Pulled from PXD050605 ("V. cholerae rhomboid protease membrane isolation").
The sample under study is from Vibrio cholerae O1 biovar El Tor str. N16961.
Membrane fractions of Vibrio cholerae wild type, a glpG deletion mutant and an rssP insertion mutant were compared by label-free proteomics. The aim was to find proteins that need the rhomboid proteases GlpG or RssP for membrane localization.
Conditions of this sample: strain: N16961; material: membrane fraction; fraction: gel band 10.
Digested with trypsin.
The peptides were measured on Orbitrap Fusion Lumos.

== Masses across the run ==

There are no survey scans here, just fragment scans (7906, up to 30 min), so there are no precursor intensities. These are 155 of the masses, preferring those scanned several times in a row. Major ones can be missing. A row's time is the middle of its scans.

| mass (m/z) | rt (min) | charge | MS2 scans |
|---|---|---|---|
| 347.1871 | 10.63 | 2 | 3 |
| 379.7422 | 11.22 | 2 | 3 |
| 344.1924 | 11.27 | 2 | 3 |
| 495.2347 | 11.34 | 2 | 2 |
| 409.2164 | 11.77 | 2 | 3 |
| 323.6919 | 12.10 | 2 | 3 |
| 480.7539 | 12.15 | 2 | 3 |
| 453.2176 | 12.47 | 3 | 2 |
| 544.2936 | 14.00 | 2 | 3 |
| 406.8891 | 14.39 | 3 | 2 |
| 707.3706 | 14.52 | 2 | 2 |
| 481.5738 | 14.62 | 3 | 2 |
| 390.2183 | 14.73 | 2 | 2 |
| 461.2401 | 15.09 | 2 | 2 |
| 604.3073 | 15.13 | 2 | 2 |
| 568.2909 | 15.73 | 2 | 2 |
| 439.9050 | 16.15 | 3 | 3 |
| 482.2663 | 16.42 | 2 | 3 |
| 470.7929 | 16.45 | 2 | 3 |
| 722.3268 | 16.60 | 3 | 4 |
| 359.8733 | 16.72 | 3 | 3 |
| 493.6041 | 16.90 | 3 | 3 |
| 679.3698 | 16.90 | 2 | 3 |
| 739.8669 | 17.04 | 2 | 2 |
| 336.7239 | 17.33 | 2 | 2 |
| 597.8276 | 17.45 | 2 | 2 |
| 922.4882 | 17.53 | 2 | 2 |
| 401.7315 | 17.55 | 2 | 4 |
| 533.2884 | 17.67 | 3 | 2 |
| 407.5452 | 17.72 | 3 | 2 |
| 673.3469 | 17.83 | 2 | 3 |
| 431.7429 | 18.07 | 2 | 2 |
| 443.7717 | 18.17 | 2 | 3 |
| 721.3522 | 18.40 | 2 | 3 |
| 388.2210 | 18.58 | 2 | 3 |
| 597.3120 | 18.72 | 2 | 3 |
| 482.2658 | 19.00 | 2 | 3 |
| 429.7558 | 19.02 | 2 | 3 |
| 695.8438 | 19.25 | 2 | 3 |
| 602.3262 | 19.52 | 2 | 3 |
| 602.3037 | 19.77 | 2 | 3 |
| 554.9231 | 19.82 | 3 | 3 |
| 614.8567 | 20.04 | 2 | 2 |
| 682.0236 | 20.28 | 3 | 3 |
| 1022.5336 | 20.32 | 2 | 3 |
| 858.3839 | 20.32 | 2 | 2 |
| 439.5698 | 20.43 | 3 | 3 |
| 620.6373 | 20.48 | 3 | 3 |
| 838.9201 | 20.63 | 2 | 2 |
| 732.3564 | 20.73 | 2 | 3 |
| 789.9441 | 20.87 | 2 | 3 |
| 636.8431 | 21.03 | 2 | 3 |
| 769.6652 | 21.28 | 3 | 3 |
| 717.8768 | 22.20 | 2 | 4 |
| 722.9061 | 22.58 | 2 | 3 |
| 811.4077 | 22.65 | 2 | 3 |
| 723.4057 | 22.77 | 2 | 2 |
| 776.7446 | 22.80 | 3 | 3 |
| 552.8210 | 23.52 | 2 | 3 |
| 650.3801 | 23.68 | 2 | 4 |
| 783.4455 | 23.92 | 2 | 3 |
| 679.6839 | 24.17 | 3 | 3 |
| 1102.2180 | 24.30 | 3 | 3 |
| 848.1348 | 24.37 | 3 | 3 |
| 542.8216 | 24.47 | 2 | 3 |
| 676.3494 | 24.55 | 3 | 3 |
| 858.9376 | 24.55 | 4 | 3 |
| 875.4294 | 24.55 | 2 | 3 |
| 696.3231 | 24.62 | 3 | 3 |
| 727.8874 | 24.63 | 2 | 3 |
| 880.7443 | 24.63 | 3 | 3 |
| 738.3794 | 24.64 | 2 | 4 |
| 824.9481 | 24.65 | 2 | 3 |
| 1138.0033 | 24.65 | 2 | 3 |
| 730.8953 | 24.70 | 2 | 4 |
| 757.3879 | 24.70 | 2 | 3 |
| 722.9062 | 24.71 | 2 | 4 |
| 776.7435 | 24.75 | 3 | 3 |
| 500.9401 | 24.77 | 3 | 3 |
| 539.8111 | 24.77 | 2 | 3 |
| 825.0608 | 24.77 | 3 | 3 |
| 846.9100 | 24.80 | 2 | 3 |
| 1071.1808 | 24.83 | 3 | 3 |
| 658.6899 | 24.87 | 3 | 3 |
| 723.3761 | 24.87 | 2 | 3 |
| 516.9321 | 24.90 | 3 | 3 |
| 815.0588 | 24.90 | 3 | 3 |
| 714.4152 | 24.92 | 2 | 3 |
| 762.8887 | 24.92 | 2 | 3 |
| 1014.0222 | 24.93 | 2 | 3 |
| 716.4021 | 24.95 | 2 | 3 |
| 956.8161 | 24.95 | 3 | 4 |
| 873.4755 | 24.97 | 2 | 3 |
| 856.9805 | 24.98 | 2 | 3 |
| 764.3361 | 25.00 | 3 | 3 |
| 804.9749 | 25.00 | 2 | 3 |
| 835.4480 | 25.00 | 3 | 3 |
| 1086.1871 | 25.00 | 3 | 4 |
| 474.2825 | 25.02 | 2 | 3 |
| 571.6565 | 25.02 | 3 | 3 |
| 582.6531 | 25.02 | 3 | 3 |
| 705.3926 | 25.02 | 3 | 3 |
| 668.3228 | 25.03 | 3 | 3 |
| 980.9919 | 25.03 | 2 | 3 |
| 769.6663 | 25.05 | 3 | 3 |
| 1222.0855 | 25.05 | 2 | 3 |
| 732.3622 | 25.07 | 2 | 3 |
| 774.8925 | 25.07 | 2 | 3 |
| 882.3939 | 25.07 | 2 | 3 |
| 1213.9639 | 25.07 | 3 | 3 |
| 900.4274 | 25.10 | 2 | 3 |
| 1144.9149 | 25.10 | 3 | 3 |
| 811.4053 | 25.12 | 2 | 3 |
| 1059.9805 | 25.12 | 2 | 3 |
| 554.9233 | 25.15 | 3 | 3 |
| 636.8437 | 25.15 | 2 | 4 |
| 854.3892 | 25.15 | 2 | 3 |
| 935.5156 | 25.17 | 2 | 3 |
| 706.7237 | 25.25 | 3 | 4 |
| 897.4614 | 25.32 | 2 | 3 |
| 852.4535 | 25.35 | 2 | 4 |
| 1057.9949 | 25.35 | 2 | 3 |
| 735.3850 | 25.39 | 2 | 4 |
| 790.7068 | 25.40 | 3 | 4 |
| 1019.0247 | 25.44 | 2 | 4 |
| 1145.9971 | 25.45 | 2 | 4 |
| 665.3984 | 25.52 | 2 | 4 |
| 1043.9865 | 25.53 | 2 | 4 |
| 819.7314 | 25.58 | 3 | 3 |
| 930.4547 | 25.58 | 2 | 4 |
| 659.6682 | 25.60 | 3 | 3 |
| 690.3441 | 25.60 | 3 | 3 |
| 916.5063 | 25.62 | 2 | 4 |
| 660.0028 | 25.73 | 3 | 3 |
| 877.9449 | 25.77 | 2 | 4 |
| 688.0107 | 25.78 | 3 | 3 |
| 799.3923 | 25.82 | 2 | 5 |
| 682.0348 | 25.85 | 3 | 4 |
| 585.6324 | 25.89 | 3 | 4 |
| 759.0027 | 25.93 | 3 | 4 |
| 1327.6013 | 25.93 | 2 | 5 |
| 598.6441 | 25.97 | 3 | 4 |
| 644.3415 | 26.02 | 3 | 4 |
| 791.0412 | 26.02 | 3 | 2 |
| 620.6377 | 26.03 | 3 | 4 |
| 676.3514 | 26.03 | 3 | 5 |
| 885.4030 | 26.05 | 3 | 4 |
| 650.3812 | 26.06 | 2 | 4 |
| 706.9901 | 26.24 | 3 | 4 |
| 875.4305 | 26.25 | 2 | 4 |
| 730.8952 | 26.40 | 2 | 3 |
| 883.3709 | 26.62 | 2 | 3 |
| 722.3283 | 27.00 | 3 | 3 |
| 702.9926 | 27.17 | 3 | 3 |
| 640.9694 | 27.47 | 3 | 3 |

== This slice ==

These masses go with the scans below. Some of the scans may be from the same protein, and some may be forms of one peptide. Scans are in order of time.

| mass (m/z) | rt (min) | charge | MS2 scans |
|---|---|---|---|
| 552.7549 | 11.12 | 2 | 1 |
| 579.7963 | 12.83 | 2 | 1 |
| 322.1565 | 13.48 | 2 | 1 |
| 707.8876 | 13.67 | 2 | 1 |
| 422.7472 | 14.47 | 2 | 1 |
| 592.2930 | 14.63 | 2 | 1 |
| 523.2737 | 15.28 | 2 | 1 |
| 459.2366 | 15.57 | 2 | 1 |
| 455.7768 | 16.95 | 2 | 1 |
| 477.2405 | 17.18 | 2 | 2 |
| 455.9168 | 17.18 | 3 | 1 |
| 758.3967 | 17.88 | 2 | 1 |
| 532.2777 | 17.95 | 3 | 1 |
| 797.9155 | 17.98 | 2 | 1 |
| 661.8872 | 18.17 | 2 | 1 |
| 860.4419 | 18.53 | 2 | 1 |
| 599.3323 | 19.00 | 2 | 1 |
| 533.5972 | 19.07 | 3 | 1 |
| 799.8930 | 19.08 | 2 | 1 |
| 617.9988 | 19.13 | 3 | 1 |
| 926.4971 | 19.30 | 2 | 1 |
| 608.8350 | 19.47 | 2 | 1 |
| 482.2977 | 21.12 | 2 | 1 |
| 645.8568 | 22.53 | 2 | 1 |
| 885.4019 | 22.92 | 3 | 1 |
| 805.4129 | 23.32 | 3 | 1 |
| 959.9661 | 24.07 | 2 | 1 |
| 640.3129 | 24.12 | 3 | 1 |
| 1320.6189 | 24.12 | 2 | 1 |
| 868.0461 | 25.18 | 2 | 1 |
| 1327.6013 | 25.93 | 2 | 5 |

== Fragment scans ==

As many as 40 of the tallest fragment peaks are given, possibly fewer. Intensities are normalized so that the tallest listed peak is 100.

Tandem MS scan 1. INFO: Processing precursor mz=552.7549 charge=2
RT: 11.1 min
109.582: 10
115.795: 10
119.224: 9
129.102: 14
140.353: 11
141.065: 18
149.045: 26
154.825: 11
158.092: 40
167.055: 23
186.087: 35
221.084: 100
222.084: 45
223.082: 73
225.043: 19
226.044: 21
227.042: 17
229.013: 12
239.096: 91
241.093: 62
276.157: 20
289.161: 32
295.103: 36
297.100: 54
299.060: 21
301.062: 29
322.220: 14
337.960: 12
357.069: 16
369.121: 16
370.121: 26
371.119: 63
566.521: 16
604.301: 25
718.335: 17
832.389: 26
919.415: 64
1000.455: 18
Best candidate: NASNNSLDNR (prob. 99%)
What each peak is: 158.092 a2, 186.087 b2, 289.161 y2, 604.301 y5, 718.335 y6, 832.389 y7, 919.415 y8

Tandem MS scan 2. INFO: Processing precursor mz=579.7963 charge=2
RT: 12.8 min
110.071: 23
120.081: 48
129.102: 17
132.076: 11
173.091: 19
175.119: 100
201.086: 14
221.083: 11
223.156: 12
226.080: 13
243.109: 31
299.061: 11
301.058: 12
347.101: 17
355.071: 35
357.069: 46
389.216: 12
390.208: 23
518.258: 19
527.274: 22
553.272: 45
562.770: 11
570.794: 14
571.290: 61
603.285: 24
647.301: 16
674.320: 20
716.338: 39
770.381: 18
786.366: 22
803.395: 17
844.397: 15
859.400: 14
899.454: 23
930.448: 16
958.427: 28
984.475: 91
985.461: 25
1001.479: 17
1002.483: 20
Best candidate: NQLREEVDR (prob. 99%)
What each peak is: 175.119 y1, 226.080 b2-17, 243.109 b2, 389.216 y3, 518.258 y4, 570.794 parent-18(2+), 571.290 parent-17(2+), 647.301 y5, 770.381 b6, 803.395 y6, 899.454 y7-17, 984.475 b8

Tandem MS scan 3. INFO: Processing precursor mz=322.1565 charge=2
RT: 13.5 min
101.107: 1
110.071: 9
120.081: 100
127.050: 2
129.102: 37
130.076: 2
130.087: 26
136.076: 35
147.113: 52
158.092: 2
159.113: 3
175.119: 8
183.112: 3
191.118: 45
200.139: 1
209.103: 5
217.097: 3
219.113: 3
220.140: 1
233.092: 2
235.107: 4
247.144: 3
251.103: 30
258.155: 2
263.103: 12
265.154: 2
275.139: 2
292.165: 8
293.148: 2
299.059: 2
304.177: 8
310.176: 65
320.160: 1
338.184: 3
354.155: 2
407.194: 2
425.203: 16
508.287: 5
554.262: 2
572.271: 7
Best candidate: none found

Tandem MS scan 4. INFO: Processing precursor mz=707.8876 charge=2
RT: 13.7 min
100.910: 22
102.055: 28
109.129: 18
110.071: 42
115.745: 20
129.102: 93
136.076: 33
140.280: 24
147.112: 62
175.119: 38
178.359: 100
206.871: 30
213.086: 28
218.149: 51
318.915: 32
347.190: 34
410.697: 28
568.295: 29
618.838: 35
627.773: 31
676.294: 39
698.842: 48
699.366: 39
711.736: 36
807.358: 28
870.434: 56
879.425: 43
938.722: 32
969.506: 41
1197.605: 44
Best candidate: RIQNAGTEVVEAK (prob. 90%)
What each peak is: 102.055 imm. E, 129.102 y1-18, 147.112 y1, 218.149 y2, 347.190 y3, 699.366 parent-17(2+), 870.434 b8, 969.506 b9, 1197.605 b11

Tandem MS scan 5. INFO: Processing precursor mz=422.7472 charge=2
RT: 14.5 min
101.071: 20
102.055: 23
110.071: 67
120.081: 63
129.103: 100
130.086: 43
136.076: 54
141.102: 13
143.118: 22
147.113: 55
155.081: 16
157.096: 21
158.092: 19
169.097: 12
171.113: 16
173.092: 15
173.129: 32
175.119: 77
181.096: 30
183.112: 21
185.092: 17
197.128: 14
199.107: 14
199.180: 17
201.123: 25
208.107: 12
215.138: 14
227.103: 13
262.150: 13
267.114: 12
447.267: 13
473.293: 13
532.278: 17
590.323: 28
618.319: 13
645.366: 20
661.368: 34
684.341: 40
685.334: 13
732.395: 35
Best candidate: unidentified

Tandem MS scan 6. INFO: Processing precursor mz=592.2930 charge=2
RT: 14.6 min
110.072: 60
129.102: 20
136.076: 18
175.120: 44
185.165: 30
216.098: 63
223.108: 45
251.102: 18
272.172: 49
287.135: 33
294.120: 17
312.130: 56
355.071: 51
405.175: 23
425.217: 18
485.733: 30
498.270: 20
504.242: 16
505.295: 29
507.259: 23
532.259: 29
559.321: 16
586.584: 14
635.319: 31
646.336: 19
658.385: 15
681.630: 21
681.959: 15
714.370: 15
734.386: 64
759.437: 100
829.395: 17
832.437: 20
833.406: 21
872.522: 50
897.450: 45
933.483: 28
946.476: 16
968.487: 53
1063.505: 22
Best candidate: TNAYVQC[+57.0215]VTK (prob. 99%)
What each peak is: 129.102 y1-18, 136.076 imm. Y, 216.098 b2, 287.135 b3, 507.259 y4, 635.319 y5, 734.386 y6, 897.450 y7, 968.487 y8
Likely interfering peptide: SSHITVVVADR/2 at m/z 592.33, with 175.120 y1, 312.130 b3, 425.217 b4, 559.321 y5, 658.385 y6, 759.437 y7, 872.522 y8

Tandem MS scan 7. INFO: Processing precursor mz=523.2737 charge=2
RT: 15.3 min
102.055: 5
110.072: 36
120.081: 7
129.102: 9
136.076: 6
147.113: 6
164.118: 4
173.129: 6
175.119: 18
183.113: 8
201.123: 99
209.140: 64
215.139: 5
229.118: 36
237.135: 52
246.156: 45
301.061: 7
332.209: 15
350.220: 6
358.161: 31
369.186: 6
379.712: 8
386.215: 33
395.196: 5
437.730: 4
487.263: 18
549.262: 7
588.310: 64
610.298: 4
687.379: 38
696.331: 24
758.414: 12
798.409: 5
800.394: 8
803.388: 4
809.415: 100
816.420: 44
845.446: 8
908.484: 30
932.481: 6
Best candidate: HVLFSTDAR (prob. 99%)
What each peak is: 110.072 imm. H, 120.081 imm. F, 175.119 y1, 209.140 a2, 237.135 b2, 246.156 y2, 332.209 b3-18, 350.220 b3, 549.262 y5, 696.331 y6, 800.394 b7, 809.415 y7, 908.484 y8

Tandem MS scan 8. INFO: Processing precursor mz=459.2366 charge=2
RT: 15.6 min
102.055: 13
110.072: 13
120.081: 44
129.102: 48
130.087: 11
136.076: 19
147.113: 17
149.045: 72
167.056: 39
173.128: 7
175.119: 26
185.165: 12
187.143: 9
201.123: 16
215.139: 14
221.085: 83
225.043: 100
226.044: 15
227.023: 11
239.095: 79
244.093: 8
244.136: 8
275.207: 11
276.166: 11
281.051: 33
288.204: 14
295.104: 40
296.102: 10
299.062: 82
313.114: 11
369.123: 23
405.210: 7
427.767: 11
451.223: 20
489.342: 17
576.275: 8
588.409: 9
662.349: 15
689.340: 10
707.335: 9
Best candidate: LDLTGDAGR (prob. 40%)
What each peak is: 175.119 y1, 201.123 a2, 576.275 y6

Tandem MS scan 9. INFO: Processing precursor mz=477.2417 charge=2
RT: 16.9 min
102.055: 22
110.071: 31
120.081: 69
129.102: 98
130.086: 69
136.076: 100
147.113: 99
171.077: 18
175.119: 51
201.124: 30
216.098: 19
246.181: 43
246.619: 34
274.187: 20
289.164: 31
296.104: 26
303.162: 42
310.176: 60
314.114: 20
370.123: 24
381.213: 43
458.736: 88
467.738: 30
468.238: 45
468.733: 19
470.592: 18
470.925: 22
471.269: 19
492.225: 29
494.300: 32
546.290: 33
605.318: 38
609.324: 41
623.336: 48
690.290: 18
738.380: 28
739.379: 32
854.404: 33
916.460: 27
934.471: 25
Best candidate: VDNMLAYK (prob. 99%)
What each peak is: 129.102 y1-18, 130.086 y1-17, 136.076 imm. Y, 147.113 y1, 310.176 y2, 381.213 y3, 468.238 parent-18(2+), 468.733 parent-17(2+), 494.300 y4, 739.379 y6, 854.404 y7

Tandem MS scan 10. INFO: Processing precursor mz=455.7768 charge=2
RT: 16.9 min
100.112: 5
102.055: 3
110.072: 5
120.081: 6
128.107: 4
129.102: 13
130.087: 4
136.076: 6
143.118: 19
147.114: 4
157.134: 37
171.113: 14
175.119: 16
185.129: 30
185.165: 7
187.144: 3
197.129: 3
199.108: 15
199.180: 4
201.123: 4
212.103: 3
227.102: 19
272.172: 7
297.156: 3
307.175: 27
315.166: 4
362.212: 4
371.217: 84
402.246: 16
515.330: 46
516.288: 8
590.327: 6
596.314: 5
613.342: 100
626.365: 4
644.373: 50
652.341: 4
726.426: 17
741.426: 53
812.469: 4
Best candidate: AIIPNGGIR (prob. 99%)
What each peak is: 157.134 a2, 175.119 y1, 185.129 b2, 307.175 y6(2+), 402.246 y4, 516.288 y5, 596.314 y6-17, 613.342 y6, 726.426 y7

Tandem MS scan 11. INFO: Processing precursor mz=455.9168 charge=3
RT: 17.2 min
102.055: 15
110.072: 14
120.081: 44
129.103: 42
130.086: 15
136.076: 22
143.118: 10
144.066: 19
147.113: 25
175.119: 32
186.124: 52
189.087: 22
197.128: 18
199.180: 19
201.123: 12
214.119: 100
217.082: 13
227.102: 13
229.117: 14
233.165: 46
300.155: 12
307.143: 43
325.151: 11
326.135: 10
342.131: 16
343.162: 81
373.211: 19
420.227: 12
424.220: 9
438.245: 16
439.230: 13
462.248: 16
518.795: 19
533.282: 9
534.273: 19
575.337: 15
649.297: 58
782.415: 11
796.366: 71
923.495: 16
Best candidate: DTLLDAVKHPEK (prob. 90%)
What each peak is: 102.055 imm. E, 110.072 imm. H, 129.103 y1-18, 130.086 y1-17, 147.113 y1, 189.087 a2, 217.082 b2, 373.211 y3, 420.227 b8-17(2+), 462.248 y8(2+), 518.795 y9(2+), 575.337 y10(2+), 923.495 y8

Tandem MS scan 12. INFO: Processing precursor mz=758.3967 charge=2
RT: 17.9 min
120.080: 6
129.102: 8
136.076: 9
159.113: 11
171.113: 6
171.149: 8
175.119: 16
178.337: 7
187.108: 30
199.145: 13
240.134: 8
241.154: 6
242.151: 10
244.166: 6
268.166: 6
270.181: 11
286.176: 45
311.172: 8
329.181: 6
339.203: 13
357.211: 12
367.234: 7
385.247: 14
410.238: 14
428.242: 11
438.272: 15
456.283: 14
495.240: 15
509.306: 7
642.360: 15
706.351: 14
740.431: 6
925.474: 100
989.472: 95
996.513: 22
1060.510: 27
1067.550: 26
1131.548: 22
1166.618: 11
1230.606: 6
Best candidate: SVVVAAPADSSPLM[+15.9949]R (prob. 99%)
What each peak is: 159.113 a2, 171.113 int. VA, 171.149 int. VV-28, 175.119 y1, 187.108 b2, 199.145 int. VV, 240.134 int. AAP, 242.151 int. VAA, 268.166 b3-18, 270.181 int. VVA, 286.176 b3, 311.172 int. AAPA, 339.203 int. VAAP, 367.234 b4-18, 385.247 b4, 438.272 b5-18, 456.283 b5, 495.240 y9(2+), 509.306 b6-18, 642.360 y6-64, 706.351 y6, 925.474 y9-64, 989.472 y9, 996.513 y10-64, 1060.510 y10, 1067.550 y11-64, 1131.548 y11, 1166.618 y12-64, 1230.606 y12

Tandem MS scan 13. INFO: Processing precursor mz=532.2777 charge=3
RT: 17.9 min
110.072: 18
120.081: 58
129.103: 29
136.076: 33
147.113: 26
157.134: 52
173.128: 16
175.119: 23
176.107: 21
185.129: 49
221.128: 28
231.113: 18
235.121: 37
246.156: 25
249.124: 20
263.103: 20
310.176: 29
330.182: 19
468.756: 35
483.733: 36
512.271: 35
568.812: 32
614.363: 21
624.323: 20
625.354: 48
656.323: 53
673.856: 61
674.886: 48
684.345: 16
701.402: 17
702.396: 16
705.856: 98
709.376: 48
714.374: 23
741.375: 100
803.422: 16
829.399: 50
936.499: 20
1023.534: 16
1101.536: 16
Best candidate: IAVADRVDNM[+15.9949]LAYK (prob. 65%) or LAVADRVDNM[+15.9949]LAYK (prob. 25%)
These differ only by I and L, which have the same mass.
What each peak is for the leading candidate: 129.103 y1-18, 136.076 imm. Y, 147.113 y1, 157.134 a2, 185.129 b2, 310.176 y2, 624.323 y11-64(2+), 656.323 y11(2+), 673.856 y12-64(2+), 705.856 y12(2+), 709.376 y13-64(2+), 741.375 y13(2+), 936.499 b9-18, 1101.536 b10

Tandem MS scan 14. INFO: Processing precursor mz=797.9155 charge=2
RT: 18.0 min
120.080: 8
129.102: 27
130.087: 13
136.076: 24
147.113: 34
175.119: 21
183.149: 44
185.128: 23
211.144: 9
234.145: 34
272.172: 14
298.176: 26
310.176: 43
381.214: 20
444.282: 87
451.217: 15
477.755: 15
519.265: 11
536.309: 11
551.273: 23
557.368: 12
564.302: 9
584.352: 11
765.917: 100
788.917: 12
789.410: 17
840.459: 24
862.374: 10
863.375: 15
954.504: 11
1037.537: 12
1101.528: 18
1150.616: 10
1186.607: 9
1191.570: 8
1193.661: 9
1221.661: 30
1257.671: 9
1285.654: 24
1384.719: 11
Relative to scan 9, the neutral mass is about 641.35 Da heavier. Shared peaks include that scan's y1, y2 and y3.
Best candidate: IAVADRVDNM[+15.9949]LAYK (prob. 70%) or LAVADRVDNM[+15.9949]LAYK (prob. 25%)
These differ only by I and L, which have the same mass.
What each peak is for the leading candidate: 129.102 y1-18, 130.087 y1-17, 136.076 imm. Y, 147.113 y1, 185.128 b2, 310.176 y2, 381.214 y3, 477.755 b9(2+), 551.273 b10(2+), 765.917 parent-64(2+), 788.917 parent-18(2+), 789.410 parent-17(2+), 840.459 b8, 954.504 b9, 1037.537 b10-64, 1101.528 b10, 1150.616 b11-64, 1221.661 b12-64, 1257.671 a12, 1285.654 b12, 1384.719 b13-64

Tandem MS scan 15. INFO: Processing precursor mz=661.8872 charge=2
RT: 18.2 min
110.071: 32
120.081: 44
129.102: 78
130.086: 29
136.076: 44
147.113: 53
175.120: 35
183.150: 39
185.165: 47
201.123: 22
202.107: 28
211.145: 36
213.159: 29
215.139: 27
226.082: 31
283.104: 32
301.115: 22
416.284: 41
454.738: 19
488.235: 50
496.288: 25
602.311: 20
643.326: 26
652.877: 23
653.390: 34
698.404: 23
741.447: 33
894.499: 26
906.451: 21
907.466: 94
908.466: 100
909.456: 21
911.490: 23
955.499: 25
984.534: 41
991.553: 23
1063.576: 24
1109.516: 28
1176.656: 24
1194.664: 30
Best candidate: KPINEPLDVGIK (prob. 99%)
What each peak is: 129.102 y1-18, 130.086 y1-17, 147.113 y1, 416.284 y4, 652.877 parent-18(2+), 741.447 y7, 984.534 y9, 1063.576 b10, 1176.656 b11, 1194.664 y11

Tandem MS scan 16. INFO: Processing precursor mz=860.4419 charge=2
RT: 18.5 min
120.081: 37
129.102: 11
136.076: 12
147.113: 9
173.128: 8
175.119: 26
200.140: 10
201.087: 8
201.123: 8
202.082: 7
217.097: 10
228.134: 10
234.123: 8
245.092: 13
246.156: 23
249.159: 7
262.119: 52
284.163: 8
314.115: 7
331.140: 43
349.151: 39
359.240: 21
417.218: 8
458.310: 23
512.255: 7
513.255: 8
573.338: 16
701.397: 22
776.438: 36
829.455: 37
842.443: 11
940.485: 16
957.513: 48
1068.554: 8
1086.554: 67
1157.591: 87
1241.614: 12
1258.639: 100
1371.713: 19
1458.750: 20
Best candidate: FNSLTAEQQQDVIAR (prob. 90%)
What each peak is: 120.081 imm. F, 173.128 int. SL-28, 175.119 y1, 201.087 int. AE, 201.123 int. SL, 202.082 int. NS, 234.123 a2, 245.092 b2-17, 246.156 y2, 262.119 b2, 331.140 b3-18, 349.151 b3, 359.240 y3, 458.310 y4, 573.338 y5, 701.397 y6, 829.455 y7, 940.485 y8-17, 957.513 y8, 1068.554 y9-18, 1086.554 y9, 1157.591 y10, 1241.614 y11-17, 1258.639 y11, 1371.713 y12, 1458.750 y13

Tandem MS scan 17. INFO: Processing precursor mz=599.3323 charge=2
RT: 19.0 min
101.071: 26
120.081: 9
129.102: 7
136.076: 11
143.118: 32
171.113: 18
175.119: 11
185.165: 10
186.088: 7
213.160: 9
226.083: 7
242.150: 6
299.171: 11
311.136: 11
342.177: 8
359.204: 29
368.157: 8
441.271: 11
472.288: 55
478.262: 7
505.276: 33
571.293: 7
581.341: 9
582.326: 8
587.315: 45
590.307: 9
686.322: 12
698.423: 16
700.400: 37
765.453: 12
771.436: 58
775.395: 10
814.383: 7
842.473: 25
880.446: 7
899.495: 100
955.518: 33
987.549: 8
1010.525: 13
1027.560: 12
Best candidate: GLQGAAIDLPSR (prob. 99%)
What each peak is: 101.071 imm. Q, 143.118 a2, 171.113 b2, 175.119 y1, 186.088 int. QG, 242.150 int. LQ, 299.171 b3, 342.177 y3-17, 359.204 y3, 472.288 y4, 505.276 y10-18(2+), 587.315 y5, 700.400 y6, 771.436 y7, 842.473 y8, 899.495 y9, 1010.525 y10-17, 1027.560 y10

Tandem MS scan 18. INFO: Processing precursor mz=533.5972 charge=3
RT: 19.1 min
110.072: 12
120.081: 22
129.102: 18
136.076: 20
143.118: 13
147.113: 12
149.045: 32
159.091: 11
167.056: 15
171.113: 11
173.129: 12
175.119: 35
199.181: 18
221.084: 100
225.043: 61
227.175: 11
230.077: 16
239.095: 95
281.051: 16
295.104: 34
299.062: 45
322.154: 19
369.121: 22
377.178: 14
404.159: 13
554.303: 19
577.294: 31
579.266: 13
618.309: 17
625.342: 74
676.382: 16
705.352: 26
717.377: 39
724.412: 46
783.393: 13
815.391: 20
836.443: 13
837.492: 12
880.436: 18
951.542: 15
Best candidate: NDTSTENLVAELHR (prob. 99%)
What each peak is: 110.072 imm. H, 175.119 y1, 230.077 b2, 554.303 y4, 625.342 y5, 724.412 y6, 837.492 y7, 951.542 y8

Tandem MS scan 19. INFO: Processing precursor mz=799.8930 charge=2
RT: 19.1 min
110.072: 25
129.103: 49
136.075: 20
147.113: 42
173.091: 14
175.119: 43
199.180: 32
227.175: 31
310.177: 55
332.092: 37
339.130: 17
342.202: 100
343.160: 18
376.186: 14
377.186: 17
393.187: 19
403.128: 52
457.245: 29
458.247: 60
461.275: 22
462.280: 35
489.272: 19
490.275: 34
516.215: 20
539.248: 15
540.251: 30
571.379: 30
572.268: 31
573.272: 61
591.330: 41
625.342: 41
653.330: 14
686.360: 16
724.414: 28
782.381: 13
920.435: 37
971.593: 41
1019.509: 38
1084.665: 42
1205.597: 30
Same neutral mass as scan 18, in a different charge state and at about the same time. The peaks in common include scan 18's y1, y5 and y6.
Best candidate: NDTSTENLVAELHR (prob. 60%)
What each peak is: 110.072 imm. H, 175.119 y1, 625.342 y5, 724.414 y6

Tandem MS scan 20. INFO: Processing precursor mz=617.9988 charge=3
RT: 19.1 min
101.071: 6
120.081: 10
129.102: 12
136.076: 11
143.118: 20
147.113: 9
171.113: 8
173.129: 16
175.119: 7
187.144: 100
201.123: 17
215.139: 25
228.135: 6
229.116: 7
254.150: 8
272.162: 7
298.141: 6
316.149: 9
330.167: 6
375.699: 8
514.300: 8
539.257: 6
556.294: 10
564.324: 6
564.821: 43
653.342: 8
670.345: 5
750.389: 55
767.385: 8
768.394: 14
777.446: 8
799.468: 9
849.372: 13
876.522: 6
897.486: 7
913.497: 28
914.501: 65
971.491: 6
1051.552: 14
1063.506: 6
Best candidate: ISDLSATISTLPPHQGSK (prob. 90%)
What each peak is: 101.071 imm. Q, 129.102 y1-18, 147.113 y1, 173.129 a2, 201.123 b2, 254.150 int. LSA-18, 272.162 int. LSA, 298.141 b3-18, 316.149 b3, 375.699 y7(2+), 539.257 y5-17, 653.342 y6, 670.345 b7-18, 750.389 y7, 971.491 b10-18, 1051.552 y10

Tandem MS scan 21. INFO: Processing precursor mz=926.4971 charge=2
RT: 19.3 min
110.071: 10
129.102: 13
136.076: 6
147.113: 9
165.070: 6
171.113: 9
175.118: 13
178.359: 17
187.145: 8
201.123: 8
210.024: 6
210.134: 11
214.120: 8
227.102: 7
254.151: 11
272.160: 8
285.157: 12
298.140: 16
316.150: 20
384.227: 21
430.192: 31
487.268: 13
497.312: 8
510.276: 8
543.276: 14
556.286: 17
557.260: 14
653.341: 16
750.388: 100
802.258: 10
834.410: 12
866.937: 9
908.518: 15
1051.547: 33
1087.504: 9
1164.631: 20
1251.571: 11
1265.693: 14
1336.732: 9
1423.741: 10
Same neutral mass as scan 20, at another charge and at about the same time. Recurring here: that scan's b2, b3, y1, y6, y7 and y10.
Best candidate: ISDLSATISTLPPHQGSK (prob. 99%)
What each peak is: 110.071 imm. H, 129.102 y1-18, 147.113 y1, 201.123 b2, 254.151 int. LSA-18, 272.160 int. LSA, 298.140 b3-18, 316.150 b3, 556.286 y5, 653.341 y6, 750.388 y7, 1051.547 y10, 1164.631 y11, 1265.693 y12, 1336.732 y13, 1423.741 y14

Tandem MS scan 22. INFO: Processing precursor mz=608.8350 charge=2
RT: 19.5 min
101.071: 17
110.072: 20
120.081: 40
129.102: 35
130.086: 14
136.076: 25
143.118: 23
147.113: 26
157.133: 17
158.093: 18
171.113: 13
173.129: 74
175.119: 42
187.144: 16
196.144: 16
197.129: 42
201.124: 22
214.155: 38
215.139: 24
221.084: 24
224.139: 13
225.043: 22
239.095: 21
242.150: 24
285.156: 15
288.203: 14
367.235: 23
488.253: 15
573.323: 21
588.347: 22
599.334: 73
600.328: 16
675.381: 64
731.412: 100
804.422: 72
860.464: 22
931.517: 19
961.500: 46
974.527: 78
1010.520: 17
Best candidate: QLGLESSGGVLR selected as M+1 (prob. 90%)
What each peak is: 101.071 a1, 158.093 y1-17, 175.119 y1, 214.155 a2, 224.139 b2-18, 242.150 b2, 288.203 y2, 588.347 y6, 599.334 parent-18(2+), 675.381 y7, 804.422 y8, 974.527 y10

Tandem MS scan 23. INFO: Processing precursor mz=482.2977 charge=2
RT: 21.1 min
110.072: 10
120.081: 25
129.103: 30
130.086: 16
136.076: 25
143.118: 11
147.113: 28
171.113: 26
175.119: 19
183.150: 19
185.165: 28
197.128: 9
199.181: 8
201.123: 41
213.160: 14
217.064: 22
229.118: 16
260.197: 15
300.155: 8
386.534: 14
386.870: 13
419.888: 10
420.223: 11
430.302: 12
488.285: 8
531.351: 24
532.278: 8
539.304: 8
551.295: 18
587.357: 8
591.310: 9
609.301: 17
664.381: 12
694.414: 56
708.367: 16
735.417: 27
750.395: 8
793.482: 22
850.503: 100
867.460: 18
Best candidate: IGVYTGLLK (prob. 99%)
What each peak is: 129.103 y1-18, 130.086 y1-17, 136.076 imm. Y, 143.118 a2, 147.113 y1, 171.113 b2, 260.197 y2, 430.302 y4, 531.351 y5, 591.310 b6, 694.414 y6, 793.482 y7, 850.503 y8

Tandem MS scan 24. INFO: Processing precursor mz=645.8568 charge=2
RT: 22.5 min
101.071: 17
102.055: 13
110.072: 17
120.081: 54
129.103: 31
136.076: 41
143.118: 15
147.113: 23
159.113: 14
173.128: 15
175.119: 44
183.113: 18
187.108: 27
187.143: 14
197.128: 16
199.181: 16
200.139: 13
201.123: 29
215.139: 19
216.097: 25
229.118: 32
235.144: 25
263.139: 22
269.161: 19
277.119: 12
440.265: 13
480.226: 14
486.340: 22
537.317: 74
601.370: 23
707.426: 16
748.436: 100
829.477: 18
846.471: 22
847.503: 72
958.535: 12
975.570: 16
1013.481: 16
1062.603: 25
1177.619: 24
Best candidate: LDSQVFDVIVR (prob. 99%)
What each peak is: 101.071 imm. Q, 120.081 imm. F, 175.119 y1, 201.123 a2, 216.097 int. SQ, 229.118 b2, 486.340 y4, 601.370 y5, 748.436 y6, 847.503 y7, 958.535 y8-17, 975.570 y8, 1062.603 y9, 1177.619 y10

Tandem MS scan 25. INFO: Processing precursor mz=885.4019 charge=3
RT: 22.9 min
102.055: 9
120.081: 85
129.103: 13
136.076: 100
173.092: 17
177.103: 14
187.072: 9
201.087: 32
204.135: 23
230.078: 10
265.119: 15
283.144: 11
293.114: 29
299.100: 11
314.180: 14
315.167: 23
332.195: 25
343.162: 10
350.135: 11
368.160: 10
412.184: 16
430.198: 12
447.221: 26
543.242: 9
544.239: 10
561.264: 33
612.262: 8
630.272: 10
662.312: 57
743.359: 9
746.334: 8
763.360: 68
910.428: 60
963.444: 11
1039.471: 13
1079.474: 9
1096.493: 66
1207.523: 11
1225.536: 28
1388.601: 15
Best candidate: AEINDSLYGVGFYEGEFTTNDQGK (prob. 99%)
What each peak is: 102.055 imm. E, 120.081 imm. F, 129.103 y1-18, 136.076 imm. Y, 173.092 a2, 187.072 int. EG, 201.087 b2, 204.135 y2, 230.078 int. ND, 265.119 int. YE-28, 293.114 int. YE, 314.180 y3-18, 315.167 y3-17, 332.195 y3, 343.162 int. IND, 350.135 int. YEG, 368.160 int. GFY, 430.198 y4-17, 447.221 y4, 543.242 b5, 544.239 y5-17, 561.264 y5, 612.262 b6-18, 630.272 b6, 662.312 y6, 743.359 b7, 746.334 y7-17, 763.360 y7, 910.428 y8, 963.444 b9, 1039.471 y9, 1079.474 y10-17, 1096.493 y10, 1207.523 y11-18, 1225.536 y11, 1388.601 y12

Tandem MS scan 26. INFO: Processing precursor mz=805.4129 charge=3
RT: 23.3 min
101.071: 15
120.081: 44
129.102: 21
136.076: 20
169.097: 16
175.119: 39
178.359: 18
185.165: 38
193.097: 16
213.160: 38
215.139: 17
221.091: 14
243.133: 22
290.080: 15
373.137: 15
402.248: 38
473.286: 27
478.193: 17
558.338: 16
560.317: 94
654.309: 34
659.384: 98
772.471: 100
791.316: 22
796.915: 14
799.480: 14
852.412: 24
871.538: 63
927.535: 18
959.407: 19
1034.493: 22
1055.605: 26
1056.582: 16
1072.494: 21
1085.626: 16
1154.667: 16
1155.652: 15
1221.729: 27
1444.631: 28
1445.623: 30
Best candidate: GYAGEDPTPALEGADVVLVSAGVAR (prob. 99%)
What each peak is: 136.076 imm. Y, 169.097 int. PA, 175.119 y1, 185.165 int. VL-28, 193.097 a2, 213.160 int. VL, 215.139 int. LE-28, 221.091 b2, 243.133 int. LE, 373.137 int. AGED, 402.248 y4, 473.286 y5, 478.193 b5, 560.317 y6, 659.384 y7, 772.471 y8, 791.316 b8, 871.538 y9, 959.407 b10, 1072.494 b11, 1085.626 y11, 1444.631 b15, 1445.623 b15 isotope

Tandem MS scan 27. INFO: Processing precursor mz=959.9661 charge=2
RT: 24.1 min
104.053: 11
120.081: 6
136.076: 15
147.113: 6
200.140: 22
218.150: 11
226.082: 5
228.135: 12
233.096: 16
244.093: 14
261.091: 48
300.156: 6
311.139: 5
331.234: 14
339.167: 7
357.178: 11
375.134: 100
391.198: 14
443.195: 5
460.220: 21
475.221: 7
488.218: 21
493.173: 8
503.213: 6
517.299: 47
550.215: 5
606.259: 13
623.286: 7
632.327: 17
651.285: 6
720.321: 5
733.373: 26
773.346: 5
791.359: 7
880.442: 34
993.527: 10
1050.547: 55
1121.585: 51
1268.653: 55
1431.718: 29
Best candidate: MENLYFAGLFTDGELAK (prob. 99%)
What each peak is: 104.053 imm. M, 120.081 imm. F, 136.076 imm. Y, 147.113 y1, 200.140 y2-18, 218.150 y2, 226.082 int. EN-18, 228.135 int. NL, 233.096 a2, 244.093 int. EN, 261.091 b2, 300.156 int. GEL, 311.139 int. YF, 331.234 y3, 339.167 int. ENL-18, 357.178 int. ENL, 375.134 b3, 391.198 int. NLY, 460.220 a4, 488.218 b4, 517.299 y5, 623.286 a5, 632.327 y6, 651.285 b5, 733.373 y7, 880.442 y8, 993.527 y9, 1050.547 y10, 1121.585 y11, 1268.653 y12, 1431.718 y13

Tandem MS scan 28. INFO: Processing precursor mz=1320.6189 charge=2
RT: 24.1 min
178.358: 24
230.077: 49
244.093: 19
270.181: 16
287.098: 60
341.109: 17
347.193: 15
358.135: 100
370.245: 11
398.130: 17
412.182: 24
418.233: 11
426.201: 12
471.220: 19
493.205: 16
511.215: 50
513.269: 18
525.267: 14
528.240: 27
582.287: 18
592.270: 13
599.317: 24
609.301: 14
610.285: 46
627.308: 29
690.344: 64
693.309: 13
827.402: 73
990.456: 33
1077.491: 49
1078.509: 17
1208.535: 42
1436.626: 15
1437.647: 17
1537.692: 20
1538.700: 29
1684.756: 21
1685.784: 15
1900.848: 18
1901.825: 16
Best candidate: NDGALGVITDFTDIMSYHGNTAAEK (prob. 99%)
What each peak is: 230.077 b2, 244.093 int. DGA, 270.181 int. LGV, 287.098 b3, 341.109 b4-17, 347.193 y3, 358.135 b4, 418.233 y4, 471.220 b5, 511.215 b6-17, 528.240 b6, 599.317 a7, 609.301 b7-18, 610.285 b7-17, 627.308 b7, 690.344 y7, 827.402 y8, 990.456 y9, 1077.491 y10, 1208.535 y11, 1537.692 y14, 1538.700 y14 isotope, 1684.756 y15, 1900.848 y17

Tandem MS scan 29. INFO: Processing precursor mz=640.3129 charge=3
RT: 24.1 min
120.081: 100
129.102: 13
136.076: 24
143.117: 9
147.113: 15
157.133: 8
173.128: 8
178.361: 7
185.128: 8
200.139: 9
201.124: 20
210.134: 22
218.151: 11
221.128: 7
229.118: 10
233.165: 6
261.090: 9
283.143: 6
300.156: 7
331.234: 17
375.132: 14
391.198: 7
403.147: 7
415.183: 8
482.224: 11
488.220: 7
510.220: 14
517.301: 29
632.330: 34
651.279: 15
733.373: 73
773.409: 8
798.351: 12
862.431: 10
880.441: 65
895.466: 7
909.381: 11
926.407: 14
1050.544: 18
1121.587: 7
The same neutral mass as scan 27, at another charge and at about the same time. Recurring here: scan 27's y2, y3, y5, y6, y7, y8, y10 and y11.
Best candidate: MENLYFAGLFTDGELAK (prob. 99%)
What each peak is: 120.081 imm. F, 129.102 y1-18, 136.076 imm. Y, 147.113 y1, 157.133 int. LA-28, 185.128 int. LA, 200.139 y2-18, 201.124 y2-17, 218.151 y2, 261.090 b2, 300.156 int. GEL, 331.234 y3, 375.132 b3, 391.198 int. NLY, 403.147 int. TDGE, 415.183 int. DGEL, 488.220 b4, 517.301 y5, 632.330 y6, 651.279 b5, 733.373 y7, 798.351 b6, 862.431 y8-18, 880.441 y8, 909.381 b8-17, 926.407 b8, 1050.544 y10, 1121.587 y11

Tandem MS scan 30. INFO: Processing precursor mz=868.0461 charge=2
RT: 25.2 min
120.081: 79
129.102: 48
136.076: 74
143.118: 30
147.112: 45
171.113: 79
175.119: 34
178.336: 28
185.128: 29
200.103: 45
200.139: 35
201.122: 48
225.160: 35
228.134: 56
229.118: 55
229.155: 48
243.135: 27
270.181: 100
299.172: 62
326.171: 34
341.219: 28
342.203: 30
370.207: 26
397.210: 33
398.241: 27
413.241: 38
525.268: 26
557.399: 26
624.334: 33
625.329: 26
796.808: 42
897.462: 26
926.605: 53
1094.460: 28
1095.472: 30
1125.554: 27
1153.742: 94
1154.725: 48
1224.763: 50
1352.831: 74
Best candidate: VAVIGAAGGIGQALALLLK (prob. 90%)
What each peak is: 129.102 y1-18, 143.118 a2, 147.112 y1, 171.113 b2, 200.103 int. GAA, 228.134 int. GGI, 270.181 b3, 299.172 int. IGQ, 341.219 int. AVIG, 370.207 int. IGQA, 557.399 y5, 926.605 y9, 1153.742 y12, 1224.763 y13, 1352.831 y15

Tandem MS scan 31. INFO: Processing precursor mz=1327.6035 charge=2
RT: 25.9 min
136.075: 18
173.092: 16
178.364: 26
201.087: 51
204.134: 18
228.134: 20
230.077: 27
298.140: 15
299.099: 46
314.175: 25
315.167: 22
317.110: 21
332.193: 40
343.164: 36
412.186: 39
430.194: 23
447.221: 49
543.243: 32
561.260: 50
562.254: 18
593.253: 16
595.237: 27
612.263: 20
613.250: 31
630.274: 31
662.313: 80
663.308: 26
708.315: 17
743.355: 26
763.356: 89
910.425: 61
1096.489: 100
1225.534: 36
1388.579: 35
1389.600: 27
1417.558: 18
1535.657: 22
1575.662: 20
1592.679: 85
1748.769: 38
The same neutral mass as scan 25, at another charge, but 3 min later. Recurring here: scan 25's y4, y5, y6, y7, y8, y10, y11 and y12.
Best candidate: AEINDSLYGVGFYEGEFTTNDQGK (prob. 99%)
What each peak is: 136.075 imm. Y, 173.092 a2, 201.087 b2, 204.134 y2, 228.134 int. IN, 230.077 int. ND, 299.099 int. NDS-18, 314.175 b3, 315.167 y3-17, 317.110 int. NDS, 332.193 y3, 343.164 int. IND, 430.194 y4-17, 447.221 y4, 543.243 b5, 561.260 y5, 612.263 b6-18, 613.250 b6-17, 630.274 b6, 662.313 y6, 743.355 b7, 763.356 y7, 910.425 y8, 1096.489 y10, 1225.534 y11, 1388.579 y12, 1535.657 y13, 1575.662 y14-17, 1592.679 y14, 1748.769 y16

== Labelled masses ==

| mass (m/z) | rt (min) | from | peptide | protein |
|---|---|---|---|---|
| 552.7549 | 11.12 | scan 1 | NASNNSLDNR | ompU |
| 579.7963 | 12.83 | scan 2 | NQLREEVDR | dksA |
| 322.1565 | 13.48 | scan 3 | unknown | - |
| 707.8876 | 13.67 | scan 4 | RIQNAGTEVVEAK | mdh |
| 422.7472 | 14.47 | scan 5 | unknown | - |
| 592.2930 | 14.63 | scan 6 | TNAYVQC[+57.0215]VTK | Peptidase M48 domain-containing protein (Q9KM08) |
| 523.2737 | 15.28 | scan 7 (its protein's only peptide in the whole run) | HVLFSTDAR | groEL2 (rests on one peptide) |
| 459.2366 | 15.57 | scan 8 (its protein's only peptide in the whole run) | LDLTGDAGR (only a guess) | Acetyltransferase, putative (Q9KMA3), if the peptide is right (rests on one peptide) |
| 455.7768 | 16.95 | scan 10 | AIIPNGGIR | Formate acetyltransferase (Q9KQY1) |
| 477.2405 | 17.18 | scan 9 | VDNMLAYK | ompU |
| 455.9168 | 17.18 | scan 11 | DTLLDAVKHPEK | Formate acetyltransferase (Q9KQY1) |
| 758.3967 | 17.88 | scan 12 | SVVVAAPADSSPLM[+15.9949]R | Flagellum-specific ATP synthase (Q9KQ71) |
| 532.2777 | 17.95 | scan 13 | IAVADRVDNM[+15.9949]LAYK (I or L uncertain) | ompU |
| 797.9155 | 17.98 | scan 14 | IAVADRVDNM[+15.9949]LAYK (I or L uncertain) | ompU |
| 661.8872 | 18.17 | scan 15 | KPINEPLDVGIK | Flagellum-specific ATP synthase (Q9KQ71) |
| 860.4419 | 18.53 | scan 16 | FNSLTAEQQQDVIAR | Formate acetyltransferase (Q9KQY1) |
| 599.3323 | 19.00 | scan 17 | GLQGAAIDLPSR | VC_A0681 |
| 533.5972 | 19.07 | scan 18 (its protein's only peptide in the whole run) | NDTSTENLVAELHR | VC_2039 (rests on one peptide) |
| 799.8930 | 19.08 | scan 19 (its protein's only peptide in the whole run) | NDTSTENLVAELHR (uncertain) | VC_2039, if the peptide is right (rests on one peptide) |
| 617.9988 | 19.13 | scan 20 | ISDLSATISTLPPHQGSK | Peptidase M48 domain-containing protein (Q9KM08) |
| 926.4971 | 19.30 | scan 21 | ISDLSATISTLPPHQGSK | Peptidase M48 domain-containing protein (Q9KM08) |
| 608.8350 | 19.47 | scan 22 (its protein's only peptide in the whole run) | QLGLESSGGVLR selected as M+1 | NifS-related protein (Q9KSS2) (rests on one peptide) |
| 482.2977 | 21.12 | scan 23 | IGVYTGLLK | Peptidase M48 domain-containing protein (Q9KM08) |
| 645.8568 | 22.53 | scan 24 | LDSQVFDVIVR | VC_A0681 |
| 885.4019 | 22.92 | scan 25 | AEINDSLYGVGFYEGEFTTNDQGK | ompU |
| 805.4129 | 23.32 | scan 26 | GYAGEDPTPALEGADVVLVSAGVAR | mdh |
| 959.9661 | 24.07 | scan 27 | MENLYFAGLFTDGELAK | ompU |
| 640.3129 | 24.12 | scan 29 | MENLYFAGLFTDGELAK | ompU |
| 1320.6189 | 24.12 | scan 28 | NDGALGVITDFTDIMSYHGNTAAEK | ompU |
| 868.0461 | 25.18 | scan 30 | VAVIGAAGGIGQALALLLK | mdh |
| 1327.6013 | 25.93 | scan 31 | AEINDSLYGVGFYEGEFTTNDQGK | ompU |

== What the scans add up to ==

- Scans 1, 9, 13, 14, 25, 27, 28, 29 and 31: 6 peptides of Outer membrane protein U (ompU, P0C6Q6). These scans cover residues 74-107, 125-163 and 242-258 of its 341 residues.
- Scans 4, 26 and 30: 3 peptides of Malate dehydrogenase (mdh, Q9KUT3). These scans cover residues 3-21, 57-81 and 205-217 of its 311 residues.
- Scans 6, 20, 21 and 23: 3 peptides of Peptidase M48 domain-containing protein (VC_A0581, Q9KM08). These scans cover residues 60-69, 104-112 and 241-258 of its 263 residues.
- Scans 10, 11 and 16: 3 peptides of Formate acetyltransferase (VC_1866, Q9KQY1). These scans cover residues 136-144, 741-752 and 767-781 of its 787 residues.
- Scans 12 and 15: 2 peptides of Flagellum-specific ATP synthase (VC_2130, Q9KQ71). These scans cover residues 137-148 and 216-230 of its 439 residues.
- Scans 17 and 24: 2 peptides of 3'3'-cGAMP-specific phosphodiesterase 1 (VC_A0681, Q9KLR1). These scans cover residues 353-364 and 403-413 of its 431 residues.